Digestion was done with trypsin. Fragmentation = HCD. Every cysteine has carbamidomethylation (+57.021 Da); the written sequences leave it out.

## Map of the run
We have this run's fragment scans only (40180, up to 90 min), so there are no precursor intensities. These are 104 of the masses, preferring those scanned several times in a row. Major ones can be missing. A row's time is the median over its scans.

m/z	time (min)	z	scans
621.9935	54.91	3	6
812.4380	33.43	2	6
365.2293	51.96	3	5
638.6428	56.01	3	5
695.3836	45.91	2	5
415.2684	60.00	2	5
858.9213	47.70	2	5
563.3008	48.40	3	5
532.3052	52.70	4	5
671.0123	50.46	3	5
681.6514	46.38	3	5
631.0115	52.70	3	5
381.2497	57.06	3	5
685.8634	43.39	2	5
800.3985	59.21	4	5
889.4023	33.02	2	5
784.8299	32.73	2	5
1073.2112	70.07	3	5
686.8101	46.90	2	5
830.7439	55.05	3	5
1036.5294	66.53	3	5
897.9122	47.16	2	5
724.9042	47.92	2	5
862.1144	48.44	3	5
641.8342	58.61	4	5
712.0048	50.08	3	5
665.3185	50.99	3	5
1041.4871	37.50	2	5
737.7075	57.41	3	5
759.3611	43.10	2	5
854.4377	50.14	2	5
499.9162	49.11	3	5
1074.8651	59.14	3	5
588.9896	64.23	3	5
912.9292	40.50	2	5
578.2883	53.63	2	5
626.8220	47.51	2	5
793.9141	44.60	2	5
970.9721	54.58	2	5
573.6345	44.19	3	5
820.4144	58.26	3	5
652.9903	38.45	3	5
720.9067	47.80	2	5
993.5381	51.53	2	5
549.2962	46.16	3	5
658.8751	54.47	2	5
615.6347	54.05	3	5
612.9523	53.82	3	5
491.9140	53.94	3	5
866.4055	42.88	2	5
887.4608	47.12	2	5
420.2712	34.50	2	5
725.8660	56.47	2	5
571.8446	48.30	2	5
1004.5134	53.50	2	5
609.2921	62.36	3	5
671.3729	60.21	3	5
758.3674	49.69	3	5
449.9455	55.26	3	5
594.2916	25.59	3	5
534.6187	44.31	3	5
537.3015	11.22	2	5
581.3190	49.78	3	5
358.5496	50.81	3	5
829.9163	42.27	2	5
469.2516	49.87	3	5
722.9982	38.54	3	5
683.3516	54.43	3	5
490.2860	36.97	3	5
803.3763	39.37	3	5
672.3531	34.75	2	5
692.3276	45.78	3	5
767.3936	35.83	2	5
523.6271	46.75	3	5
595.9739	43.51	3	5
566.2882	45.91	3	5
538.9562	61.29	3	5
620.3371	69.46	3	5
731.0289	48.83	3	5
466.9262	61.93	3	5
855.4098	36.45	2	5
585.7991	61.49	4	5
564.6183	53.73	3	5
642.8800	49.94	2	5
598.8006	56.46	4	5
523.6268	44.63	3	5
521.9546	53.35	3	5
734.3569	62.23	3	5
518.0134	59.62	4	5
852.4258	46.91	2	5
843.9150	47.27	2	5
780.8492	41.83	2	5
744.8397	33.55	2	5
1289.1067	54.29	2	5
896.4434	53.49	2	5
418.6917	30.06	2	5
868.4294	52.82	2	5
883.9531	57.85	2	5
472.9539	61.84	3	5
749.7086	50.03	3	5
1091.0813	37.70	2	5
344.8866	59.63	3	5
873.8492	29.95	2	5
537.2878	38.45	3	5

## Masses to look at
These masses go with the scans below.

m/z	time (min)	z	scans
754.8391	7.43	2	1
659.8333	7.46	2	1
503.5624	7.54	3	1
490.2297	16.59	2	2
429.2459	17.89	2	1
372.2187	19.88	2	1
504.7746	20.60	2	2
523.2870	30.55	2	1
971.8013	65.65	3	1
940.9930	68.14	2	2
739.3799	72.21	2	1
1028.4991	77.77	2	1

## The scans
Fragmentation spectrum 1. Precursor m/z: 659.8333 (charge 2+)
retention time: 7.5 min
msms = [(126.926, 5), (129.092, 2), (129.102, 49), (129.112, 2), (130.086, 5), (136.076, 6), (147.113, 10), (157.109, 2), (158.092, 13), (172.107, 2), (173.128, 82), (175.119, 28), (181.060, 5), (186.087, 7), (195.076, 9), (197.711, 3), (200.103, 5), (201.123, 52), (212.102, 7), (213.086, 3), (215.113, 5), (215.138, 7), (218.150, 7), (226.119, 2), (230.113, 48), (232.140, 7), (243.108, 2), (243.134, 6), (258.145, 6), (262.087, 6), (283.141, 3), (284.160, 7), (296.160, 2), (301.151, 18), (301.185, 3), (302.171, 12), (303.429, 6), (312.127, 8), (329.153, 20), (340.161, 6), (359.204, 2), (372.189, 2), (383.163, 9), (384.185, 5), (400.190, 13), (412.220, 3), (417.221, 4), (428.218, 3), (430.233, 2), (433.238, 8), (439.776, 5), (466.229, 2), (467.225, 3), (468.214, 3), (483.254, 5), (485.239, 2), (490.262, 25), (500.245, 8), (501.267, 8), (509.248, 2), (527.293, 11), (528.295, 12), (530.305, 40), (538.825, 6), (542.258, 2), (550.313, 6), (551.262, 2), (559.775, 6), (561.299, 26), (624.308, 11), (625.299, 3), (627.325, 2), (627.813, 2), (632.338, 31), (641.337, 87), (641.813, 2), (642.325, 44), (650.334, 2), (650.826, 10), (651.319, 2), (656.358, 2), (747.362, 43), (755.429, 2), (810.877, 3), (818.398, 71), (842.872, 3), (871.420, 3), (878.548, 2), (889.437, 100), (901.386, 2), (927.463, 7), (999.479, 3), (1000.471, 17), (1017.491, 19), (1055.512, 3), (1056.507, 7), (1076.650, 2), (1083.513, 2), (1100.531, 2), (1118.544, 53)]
Best candidate: TVTQAADAAGSQAK
Confidence in the match: 0.99
Competing matches: n/a
Interpreted peaks: 129.102 y1-H2O; 130.086 y1-NH3; 147.113 y1; 172.107 int(QA-CO); 173.128 a2; 200.103 int(QA); 201.123 b2; 212.102 int(TQ-H2O); 218.150 y2; 230.113 int(TQ); 283.141 int(TQA-H2O); 284.160 b3-H2O; 301.151 int(TQA); 302.171 b3; 372.189 int(TQAA); 412.220 b4-H2O; 430.233 b4; 433.238 y4; 483.254 b5-H2O; 490.262 y5; 500.245 y11-H2O^2; 501.267 b5; 509.248 y11^2; 551.262 y12-NH3^2; 559.775 y12^2; 561.299 y6; 632.338 y7; 650.826 precursor-H2O^2; 651.319 precursor-NH3^2; 747.362 y8; 818.398 y9; 871.420 y10-H2O; 889.437 y10; 999.479 y11-H2O; 1000.471 y11-NH3; 1017.491 y11; 1083.513 b12-H2O; 1100.531 y12-H2O; 1118.544 y12

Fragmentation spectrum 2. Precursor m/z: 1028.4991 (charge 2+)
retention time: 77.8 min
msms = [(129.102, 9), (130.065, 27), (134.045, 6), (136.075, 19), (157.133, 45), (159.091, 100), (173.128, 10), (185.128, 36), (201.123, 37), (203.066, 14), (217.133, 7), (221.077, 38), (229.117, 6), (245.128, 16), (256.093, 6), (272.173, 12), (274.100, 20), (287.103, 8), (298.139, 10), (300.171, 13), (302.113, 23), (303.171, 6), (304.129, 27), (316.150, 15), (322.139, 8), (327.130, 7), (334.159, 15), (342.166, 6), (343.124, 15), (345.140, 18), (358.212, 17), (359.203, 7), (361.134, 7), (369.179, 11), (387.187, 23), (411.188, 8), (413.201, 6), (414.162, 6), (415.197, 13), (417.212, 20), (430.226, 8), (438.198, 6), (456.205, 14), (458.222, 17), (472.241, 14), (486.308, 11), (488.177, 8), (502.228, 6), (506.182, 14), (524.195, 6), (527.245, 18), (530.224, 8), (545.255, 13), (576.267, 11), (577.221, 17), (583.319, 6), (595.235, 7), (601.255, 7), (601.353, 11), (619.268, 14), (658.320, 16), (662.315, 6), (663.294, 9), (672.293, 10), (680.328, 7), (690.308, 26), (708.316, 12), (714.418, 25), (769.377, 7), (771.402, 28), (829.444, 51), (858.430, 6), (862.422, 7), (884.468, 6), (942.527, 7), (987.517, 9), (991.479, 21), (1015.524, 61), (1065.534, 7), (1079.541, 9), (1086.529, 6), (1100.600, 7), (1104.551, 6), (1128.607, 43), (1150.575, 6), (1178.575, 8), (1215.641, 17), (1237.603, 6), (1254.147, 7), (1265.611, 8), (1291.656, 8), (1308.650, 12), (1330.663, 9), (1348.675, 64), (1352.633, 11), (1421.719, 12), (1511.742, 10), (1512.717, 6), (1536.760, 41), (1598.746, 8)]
Best candidate: ALSDASYPFIKDIDWLSD
Confidence in the match: 0.99
Competing matches: n/a
Interpreted peaks: 134.045 y1; 136.075 imm. Y; 157.133 a2; 159.091 imm. W; 185.128 b2; 203.066 y2-H2O; 221.077 y2; 304.129 int(ASY-H2O); 316.150 y3-H2O; 322.139 int(ASY); 334.159 y3; 358.212 int(PFI); 361.134 int(SDAS); 369.179 b4-H2O; 387.187 b4; 415.197 int(IDW); 430.226 a5; 458.222 b5; 472.241 int(KDID); 486.308 int(PFIK); 502.228 y4-H2O; 527.245 b6-H2O; 530.224 int(DIDW); 545.255 b6; 680.328 a7; 690.308 b7-H2O; 708.316 b7; 714.418 int(PFIKDI); 991.479 y8; 1065.534 b10; 1086.529 y9-H2O; 1104.551 y9; 1308.650 b12; 1330.663 y11-H2O; 1348.675 y11; 1421.719 b13; 1511.742 y12; 1536.760 b14; 1598.746 y13

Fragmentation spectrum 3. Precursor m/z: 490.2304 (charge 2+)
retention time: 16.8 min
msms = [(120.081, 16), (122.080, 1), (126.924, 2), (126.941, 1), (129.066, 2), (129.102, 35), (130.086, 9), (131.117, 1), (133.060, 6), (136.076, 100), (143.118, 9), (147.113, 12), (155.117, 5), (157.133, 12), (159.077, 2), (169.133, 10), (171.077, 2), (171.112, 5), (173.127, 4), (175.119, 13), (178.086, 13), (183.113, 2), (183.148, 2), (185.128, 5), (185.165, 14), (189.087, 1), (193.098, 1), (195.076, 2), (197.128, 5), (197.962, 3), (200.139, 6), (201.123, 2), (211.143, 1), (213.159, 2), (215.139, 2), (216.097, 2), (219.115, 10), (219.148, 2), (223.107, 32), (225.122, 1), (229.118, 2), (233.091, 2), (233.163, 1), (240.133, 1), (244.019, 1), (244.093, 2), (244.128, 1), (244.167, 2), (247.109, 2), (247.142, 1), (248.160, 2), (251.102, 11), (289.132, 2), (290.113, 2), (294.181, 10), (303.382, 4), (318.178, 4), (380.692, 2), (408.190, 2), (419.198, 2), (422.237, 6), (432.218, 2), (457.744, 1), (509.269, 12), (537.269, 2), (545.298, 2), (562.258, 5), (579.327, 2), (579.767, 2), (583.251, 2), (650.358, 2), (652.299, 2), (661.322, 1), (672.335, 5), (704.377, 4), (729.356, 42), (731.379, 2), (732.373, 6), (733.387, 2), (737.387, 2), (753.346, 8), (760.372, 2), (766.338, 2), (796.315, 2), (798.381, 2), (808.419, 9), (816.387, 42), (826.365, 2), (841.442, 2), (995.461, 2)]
Best candidate: YSGYSGAFK
Confidence in the match: 0.99
Competing matches: n/a
Interpreted peaks: 120.081 imm. F; 129.066 int(GA); 129.102 y1-H2O; 130.086 y1-NH3; 136.076 imm. Y; 147.113 y1; 216.097 int(SGA); 223.107 a2; 233.091 b2-H2O; 251.102 b2; 290.113 b3-H2O; 294.181 y2; 422.237 y4; 509.269 y5; 672.335 y6; 729.356 y7; 798.381 y8-H2O; 816.387 y8

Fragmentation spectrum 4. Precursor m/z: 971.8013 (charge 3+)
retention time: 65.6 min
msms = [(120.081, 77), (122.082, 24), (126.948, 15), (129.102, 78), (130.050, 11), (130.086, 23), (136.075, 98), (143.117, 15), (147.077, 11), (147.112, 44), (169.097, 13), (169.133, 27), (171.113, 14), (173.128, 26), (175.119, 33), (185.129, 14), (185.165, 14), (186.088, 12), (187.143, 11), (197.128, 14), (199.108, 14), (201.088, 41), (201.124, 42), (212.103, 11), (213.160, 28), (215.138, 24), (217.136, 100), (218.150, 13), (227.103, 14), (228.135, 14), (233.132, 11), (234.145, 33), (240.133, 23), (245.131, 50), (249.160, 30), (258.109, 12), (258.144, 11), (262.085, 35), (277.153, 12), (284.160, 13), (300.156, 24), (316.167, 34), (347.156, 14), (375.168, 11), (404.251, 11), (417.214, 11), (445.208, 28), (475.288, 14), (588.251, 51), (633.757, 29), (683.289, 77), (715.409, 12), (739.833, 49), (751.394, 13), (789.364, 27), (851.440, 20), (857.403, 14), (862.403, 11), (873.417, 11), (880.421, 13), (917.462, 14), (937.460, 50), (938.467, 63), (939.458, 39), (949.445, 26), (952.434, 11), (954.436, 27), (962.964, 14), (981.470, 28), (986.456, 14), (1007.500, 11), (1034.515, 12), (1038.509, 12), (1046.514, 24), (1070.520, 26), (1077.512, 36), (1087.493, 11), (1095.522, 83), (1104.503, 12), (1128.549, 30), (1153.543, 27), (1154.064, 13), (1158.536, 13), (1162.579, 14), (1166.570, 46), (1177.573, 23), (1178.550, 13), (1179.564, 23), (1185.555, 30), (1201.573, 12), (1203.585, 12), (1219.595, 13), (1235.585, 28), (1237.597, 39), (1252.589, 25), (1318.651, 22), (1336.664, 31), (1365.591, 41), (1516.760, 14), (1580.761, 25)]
Best candidate: NM(+15.99)ITGTSQADCAVLVVAAGTGEFEAGISK
Confidence in the match: 0.99
Competing matches: n/a
Interpreted peaks: 120.081 imm. F; 129.102 y1-H2O; 130.086 y1-NH3; 147.112 y1; 234.145 y2; 240.133 int(GIS-H2O); 258.109 int(EAG); 258.144 int(GIS); 262.085 b2; 347.156 int(TGTS); 375.168 b3; 404.251 y4; 475.288 y5; 751.394 y7; 851.440 y18-NH3^2; 937.460 y9; 1038.509 y10; 1077.512 y11-H2O; 1095.522 y11; 1166.570 y12; 1219.595 y25^2; 1237.597 y13; 1318.651 y14-H2O; 1336.664 y14; 1365.591 b13

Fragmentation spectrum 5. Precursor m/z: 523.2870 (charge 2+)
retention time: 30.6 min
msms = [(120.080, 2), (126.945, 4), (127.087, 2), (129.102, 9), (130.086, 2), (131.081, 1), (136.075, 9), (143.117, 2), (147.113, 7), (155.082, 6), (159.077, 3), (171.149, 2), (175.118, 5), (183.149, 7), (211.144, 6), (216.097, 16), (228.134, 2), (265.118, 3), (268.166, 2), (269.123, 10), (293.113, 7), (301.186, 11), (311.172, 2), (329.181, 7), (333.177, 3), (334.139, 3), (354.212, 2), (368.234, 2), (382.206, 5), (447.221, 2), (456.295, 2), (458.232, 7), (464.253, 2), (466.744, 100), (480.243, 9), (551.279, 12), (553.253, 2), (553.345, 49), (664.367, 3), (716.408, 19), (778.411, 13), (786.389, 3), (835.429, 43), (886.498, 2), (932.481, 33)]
Best candidate: IPGNLAFGEK
Confidence in the match: 0.99
Competing matches: n/a
Interpreted peaks: 120.080 imm. F; 127.087 int(PG-CO); 129.102 y1-H2O; 130.086 y1-NH3; 147.113 y1; 155.082 int(PG); 183.149 a2; 211.144 b2; 228.134 int(NL); 268.166 b3; 269.123 int(PGN); 333.177 y3; 334.139 int(FGE); 354.212 a4; 382.206 b4; 458.232 y9-NH3^2; 466.744 y9^2; 480.243 y4; 551.279 y5; 664.367 y6; 778.411 y7; 835.429 y8; 932.481 y9
Probably mixed in: TGGLYPAPLR/2 at m/z 522.79, with 159.077 b2; 175.118 y1; 216.097 b3; 329.181 b4; 456.295 y4; 553.345 y5; 716.408 y6

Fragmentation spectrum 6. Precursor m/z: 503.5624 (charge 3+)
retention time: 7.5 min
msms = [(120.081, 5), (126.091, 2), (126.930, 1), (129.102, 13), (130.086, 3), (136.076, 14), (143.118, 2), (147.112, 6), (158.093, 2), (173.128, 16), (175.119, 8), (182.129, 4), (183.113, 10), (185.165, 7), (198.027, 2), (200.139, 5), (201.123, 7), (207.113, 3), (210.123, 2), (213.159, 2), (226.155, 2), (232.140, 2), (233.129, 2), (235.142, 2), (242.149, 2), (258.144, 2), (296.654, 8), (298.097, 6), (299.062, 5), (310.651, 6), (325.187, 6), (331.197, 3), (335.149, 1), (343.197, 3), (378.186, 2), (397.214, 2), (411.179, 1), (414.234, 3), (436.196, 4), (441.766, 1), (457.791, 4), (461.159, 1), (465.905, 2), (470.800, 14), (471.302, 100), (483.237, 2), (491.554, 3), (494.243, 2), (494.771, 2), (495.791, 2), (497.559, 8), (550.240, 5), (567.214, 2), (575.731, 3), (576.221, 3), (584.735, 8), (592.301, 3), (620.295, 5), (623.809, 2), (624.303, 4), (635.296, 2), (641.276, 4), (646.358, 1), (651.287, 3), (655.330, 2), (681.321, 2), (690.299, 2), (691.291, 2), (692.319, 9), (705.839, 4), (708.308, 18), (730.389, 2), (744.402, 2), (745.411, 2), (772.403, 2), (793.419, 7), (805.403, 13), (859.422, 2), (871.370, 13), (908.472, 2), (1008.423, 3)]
Best candidate: QVICHYGTNTCR
Confidence in the match: 0.99
Competing matches: n/a
Interpreted peaks: 136.076 imm. Y; 158.093 y1-NH3; 175.119 y1; 200.139 a2; 210.123 b2-H2O; 310.651 b5-H2O^2; 335.149 y2; 411.179 int(ICH); 436.196 y3; 461.159 int(CHY); 483.237 b4-H2O; 497.559 precursor-H2O^3; 550.240 y4; 575.731 y9-H2O^2; 576.221 y9-NH3^2; 584.735 y9^2; 620.295 b5-H2O; 641.276 y10^2; 651.287 y5; 690.299 y6-H2O; 708.308 y6; 871.370 y7; 1008.423 y8

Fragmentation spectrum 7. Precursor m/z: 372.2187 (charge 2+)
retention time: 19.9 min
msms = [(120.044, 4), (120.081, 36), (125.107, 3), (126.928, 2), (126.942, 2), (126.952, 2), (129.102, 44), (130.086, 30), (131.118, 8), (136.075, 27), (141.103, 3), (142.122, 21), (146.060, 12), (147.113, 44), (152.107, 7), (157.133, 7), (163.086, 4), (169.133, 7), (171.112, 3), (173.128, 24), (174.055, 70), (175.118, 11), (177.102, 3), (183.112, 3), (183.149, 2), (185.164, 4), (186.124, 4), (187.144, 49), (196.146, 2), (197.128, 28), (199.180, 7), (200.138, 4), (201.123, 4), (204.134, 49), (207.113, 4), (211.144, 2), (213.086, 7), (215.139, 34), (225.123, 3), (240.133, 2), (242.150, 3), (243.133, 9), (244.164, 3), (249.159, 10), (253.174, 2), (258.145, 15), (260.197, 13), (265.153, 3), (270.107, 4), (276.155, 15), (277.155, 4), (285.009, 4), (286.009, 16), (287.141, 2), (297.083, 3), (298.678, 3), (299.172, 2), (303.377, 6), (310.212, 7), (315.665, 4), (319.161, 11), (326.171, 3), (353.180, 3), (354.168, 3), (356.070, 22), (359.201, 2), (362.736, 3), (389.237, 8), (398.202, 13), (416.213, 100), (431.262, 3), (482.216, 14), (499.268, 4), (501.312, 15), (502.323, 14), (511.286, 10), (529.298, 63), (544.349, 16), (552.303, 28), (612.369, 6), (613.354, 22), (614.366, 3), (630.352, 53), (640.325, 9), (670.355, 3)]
Best candidate: LTLPDGK
Confidence in the match: 0.99
Competing matches: n/a
Interpreted peaks: 129.102 y1-H2O; 130.086 y1-NH3; 147.113 y1; 183.149 int(LP-CO); 186.124 y2-H2O; 187.144 a2; 197.128 b2-H2O; 204.134 y2; 211.144 int(LP); 213.086 int(PD); 215.139 b2; 265.153 y5^2; 270.107 int(PDG); 310.212 b3-H2O; 319.161 y3; 326.171 int(LPD); 398.202 y4-H2O; 416.213 y4; 511.286 y5-H2O; 529.298 y5

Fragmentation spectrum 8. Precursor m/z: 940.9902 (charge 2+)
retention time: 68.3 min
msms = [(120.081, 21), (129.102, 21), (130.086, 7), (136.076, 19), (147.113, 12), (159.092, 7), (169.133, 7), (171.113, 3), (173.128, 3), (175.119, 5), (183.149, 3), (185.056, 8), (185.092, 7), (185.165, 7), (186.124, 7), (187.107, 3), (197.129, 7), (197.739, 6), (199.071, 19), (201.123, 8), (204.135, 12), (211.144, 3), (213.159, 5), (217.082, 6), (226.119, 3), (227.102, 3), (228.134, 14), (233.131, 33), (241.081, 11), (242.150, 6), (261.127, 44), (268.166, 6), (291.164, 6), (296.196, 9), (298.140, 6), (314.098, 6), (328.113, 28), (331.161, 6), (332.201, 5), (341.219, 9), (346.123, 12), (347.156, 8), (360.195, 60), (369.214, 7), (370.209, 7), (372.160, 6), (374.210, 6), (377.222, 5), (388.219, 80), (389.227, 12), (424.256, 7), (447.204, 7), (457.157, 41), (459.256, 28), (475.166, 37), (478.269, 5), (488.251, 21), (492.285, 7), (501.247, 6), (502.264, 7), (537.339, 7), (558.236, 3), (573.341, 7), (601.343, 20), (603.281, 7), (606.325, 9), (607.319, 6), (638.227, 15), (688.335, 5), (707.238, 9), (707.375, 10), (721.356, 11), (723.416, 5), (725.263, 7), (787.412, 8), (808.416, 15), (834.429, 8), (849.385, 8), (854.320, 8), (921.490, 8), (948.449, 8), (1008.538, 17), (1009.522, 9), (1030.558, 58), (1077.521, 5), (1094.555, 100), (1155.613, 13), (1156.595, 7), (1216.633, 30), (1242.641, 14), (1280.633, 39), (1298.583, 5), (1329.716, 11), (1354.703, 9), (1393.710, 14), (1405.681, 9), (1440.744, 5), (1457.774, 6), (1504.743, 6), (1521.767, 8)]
Best candidate: M(+15.99)LVQLWPYINDM(+15.99)VVK
Confidence in the match: 0.99
Competing matches: n/a
Interpreted peaks: 129.102 y1-H2O; 130.086 y1-NH3; 136.076 imm. Y; 147.113 y1; 159.092 imm. W; 197.129 b2-CH4SO; 233.131 a2; 261.127 b2; 296.196 b3-CH4SO; 332.201 a3; 341.219 int(LVQ); 360.195 b3; 374.210 int(PYI); 424.256 b4-CH4SO; 447.204 int(WPY); 488.251 b4; 492.285 y4; 537.339 b5-CH4SO; 573.341 a5; 601.343 b5; 603.281 int(PYIND); 607.319 y5; 721.356 y6; 723.416 b6-CH4SO; 787.412 b6; 834.429 y7; 1030.558 y9-CH4SO; 1077.521 y9-NH3; 1094.555 y9; 1216.633 y10-CH4SO; 1280.633 y10; 1329.716 y11-CH4SO; 1393.710 y11; 1457.774 y12-CH4SO; 1504.743 y12-NH3; 1521.767 y12

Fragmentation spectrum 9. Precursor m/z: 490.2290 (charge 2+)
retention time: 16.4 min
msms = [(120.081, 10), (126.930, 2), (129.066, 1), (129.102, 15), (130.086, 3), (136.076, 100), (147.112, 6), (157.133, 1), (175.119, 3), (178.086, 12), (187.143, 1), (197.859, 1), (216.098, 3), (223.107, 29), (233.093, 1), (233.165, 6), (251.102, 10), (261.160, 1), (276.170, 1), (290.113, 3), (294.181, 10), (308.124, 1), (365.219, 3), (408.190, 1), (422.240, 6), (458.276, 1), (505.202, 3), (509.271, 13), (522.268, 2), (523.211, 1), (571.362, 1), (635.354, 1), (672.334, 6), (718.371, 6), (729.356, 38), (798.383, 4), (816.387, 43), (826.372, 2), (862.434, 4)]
Same precursor as scan 3 and at about the same time. Shared peaks include that scan's b2, y1, y2, y4, y5, y6, y7 and y8.
Best candidate: YSGYSGAFK
Confidence in the match: 0.99
Competing matches: n/a
Interpreted peaks: 120.081 imm. F; 129.066 int(GA); 129.102 y1-H2O; 130.086 y1-NH3; 136.076 imm. Y; 147.112 y1; 216.098 int(SGA); 223.107 a2; 233.093 b2-H2O; 251.102 b2; 276.170 y2-H2O; 290.113 b3-H2O; 294.181 y2; 308.124 b3; 365.219 y3; 422.240 y4; 509.271 y5; 672.334 y6; 729.356 y7; 798.383 y8-H2O; 816.387 y8

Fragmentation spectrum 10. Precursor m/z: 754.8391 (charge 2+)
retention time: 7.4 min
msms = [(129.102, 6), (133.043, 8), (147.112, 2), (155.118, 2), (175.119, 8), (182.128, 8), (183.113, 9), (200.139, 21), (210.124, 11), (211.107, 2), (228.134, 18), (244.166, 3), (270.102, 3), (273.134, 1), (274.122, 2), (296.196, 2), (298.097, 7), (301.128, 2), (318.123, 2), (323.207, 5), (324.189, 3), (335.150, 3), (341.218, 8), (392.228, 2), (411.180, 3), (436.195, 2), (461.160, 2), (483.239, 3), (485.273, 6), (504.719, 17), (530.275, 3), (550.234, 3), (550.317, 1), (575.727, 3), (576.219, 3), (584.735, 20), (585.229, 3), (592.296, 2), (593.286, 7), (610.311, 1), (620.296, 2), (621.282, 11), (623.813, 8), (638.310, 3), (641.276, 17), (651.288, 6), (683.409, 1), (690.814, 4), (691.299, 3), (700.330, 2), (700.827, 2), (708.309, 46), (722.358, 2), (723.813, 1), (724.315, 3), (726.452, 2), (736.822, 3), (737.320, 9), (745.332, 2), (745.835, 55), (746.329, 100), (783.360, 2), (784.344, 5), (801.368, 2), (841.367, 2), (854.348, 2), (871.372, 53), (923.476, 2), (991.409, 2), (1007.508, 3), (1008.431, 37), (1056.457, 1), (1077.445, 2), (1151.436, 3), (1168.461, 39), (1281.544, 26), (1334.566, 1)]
Same neutral mass as scan 6, in a different charge state and at about the same time. Recurring here: scan 6's y3, y4, y5, y6, y7, y8, y9^2 and y10^2.
Best candidate: QVICHYGTNTCR
Confidence in the match: 0.99
Competing matches: n/a
Interpreted peaks: 133.043 imm. C(cam); 175.119 y1; 200.139 a2; 210.124 b2-H2O; 211.107 b2-NH3; 228.134 b2; 270.102 int(CH-CO); 273.134 int(HY-CO); 274.122 int(IC); 298.097 int(CH); 301.128 int(HY); 318.123 y2-NH3; 323.207 b3-H2O; 324.189 b3-NH3; 335.150 y2; 341.218 b3; 411.180 int(ICH); 436.195 y3; 461.160 int(CHY); 483.239 b4-H2O; 504.719 y8^2; 550.234 y4; 575.727 y9-H2O^2; 576.219 y9-NH3^2; 584.735 y9^2; 610.311 a5; 620.296 b5-H2O; 621.282 b5-NH3; 638.310 b5; 641.276 y10^2; 651.288 y5; 690.814 y11^2; 708.309 y6; 745.835 precursor-H2O^2; 746.329 precursor-NH3^2; 783.360 b6-H2O; 784.344 b6-NH3; 801.368 b6; 841.367 b7-NH3; 854.348 y7-NH3; 871.372 y7; 991.409 y8-NH3; 1008.431 y8; 1056.457 b9-NH3; 1151.436 y9-NH3; 1168.461 y9; 1281.544 y10; 1334.566 b11

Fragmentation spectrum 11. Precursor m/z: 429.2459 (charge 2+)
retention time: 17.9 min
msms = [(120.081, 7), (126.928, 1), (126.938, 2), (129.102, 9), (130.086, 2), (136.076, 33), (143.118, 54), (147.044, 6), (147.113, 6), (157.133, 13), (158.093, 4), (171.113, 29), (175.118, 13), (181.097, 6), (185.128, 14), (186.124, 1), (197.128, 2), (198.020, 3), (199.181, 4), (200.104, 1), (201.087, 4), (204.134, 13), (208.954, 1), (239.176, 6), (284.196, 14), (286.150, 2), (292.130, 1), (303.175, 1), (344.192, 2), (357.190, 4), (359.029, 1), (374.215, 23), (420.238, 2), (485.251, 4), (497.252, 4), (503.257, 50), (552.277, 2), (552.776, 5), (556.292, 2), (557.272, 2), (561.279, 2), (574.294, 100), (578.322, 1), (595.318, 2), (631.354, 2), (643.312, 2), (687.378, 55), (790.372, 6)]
Best candidate: GLLAEAQR
Confidence in the match: 0.95
Competing matches: n/a
Interpreted peaks: 143.118 a2; 157.133 int(LA-CO); 158.093 y1-NH3; 171.113 b2; 175.118 y1; 185.128 int(LA); 200.104 int(AQ); 201.087 int(AE); 284.196 b3; 286.150 y2-NH3; 303.175 y2; 344.192 y6^2; 357.190 y3-NH3; 374.215 y3; 420.238 precursor-H2O^2; 485.251 y4-H2O; 503.257 y4; 557.272 y5-NH3; 574.294 y5; 687.378 y6

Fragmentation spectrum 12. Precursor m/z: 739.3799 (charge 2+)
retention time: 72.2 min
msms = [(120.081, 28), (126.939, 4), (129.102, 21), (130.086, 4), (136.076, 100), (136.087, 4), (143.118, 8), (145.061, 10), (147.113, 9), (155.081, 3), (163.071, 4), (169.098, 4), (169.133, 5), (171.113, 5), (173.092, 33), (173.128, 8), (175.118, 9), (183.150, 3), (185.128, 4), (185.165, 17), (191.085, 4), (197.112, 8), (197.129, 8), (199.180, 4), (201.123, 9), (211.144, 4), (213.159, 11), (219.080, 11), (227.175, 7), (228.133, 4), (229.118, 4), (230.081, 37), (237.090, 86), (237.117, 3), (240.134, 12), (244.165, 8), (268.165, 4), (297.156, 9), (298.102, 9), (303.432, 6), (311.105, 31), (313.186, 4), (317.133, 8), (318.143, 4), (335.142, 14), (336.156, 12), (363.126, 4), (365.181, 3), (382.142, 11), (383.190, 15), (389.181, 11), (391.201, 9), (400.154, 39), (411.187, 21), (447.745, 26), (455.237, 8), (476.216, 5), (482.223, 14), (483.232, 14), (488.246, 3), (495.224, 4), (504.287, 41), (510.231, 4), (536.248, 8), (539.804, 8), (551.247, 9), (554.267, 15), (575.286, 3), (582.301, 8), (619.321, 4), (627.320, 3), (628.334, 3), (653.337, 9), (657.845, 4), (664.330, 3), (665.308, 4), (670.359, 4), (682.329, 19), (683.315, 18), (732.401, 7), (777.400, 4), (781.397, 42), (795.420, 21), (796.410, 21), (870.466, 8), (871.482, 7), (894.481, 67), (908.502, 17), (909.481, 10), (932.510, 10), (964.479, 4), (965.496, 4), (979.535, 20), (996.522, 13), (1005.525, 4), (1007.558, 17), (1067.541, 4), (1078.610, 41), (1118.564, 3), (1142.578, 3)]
Best candidate: VPAAGWAQILAYM(+15.99)A
Confidence in the match: 0.99
Competing matches: n/a
Interpreted peaks: 136.076 imm. Y; 169.133 a2; 173.092 y2-CH4SO; 197.129 b2; 219.080 y2-H2O; 237.090 y2; 240.134 int(PAA); 268.165 b3; 297.156 int(PAAG); 313.186 int(AQI); 336.156 y3-CH4SO; 382.142 y3-H2O; 400.154 y3; 483.232 int(PAAGW); 495.224 int(LAYM(+15.99)); 554.267 int(PAAGWA); 582.301 b6; 653.337 b7; 781.397 b8; 894.481 b9; 1007.558 b10; 1078.610 b11

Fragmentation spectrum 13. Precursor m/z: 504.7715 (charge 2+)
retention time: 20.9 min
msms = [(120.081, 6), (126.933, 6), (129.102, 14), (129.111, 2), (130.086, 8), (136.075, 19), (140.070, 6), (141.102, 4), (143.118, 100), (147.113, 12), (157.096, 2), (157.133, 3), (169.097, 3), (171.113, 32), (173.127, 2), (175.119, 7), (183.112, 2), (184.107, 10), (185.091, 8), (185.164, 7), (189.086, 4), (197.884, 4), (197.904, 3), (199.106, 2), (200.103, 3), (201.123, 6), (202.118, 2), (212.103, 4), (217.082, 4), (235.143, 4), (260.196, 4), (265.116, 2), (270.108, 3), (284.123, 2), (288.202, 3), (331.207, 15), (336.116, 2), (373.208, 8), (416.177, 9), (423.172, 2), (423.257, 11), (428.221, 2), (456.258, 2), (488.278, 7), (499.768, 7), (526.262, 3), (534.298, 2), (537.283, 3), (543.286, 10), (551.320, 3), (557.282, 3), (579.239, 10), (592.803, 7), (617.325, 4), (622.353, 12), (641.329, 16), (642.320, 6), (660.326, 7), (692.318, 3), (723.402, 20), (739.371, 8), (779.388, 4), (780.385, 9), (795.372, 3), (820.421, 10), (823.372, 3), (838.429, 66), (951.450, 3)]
Best candidate: AVDTAQYLK
Confidence in the match: 0.99
Competing matches: n/a
Interpreted peaks: 129.102 y1-H2O; 130.086 y1-NH3; 136.075 imm. Y; 143.118 a2; 147.113 y1; 171.113 b2; 189.086 int(DT-CO); 200.103 int(AQ); 217.082 int(DT); 260.196 y2; 416.177 int(DTAQ); 423.257 y3; 551.320 y4; 622.353 y5; 723.402 y6; 820.421 y7-H2O; 838.429 y7

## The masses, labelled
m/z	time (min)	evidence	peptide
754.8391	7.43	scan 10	QVICHYGTNTCR
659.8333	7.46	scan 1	TVTQAADAAGSQAK
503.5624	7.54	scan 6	QVICHYGTNTCR
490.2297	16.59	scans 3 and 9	YSGYSGAFK
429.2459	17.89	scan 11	GLLAEAQR
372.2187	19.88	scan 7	LTLPDGK
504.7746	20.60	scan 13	AVDTAQYLK
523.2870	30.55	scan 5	IPGNLAFGEK
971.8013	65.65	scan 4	NM(+15.99)ITGTSQADCAVLVVAAGTGEFEAGISK
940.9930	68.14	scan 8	M(+15.99)LVQLWPYINDM(+15.99)VVK
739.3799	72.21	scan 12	VPAAGWAQILAYM(+15.99)A
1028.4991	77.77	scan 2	ALSDASYPFIKDIDWLSD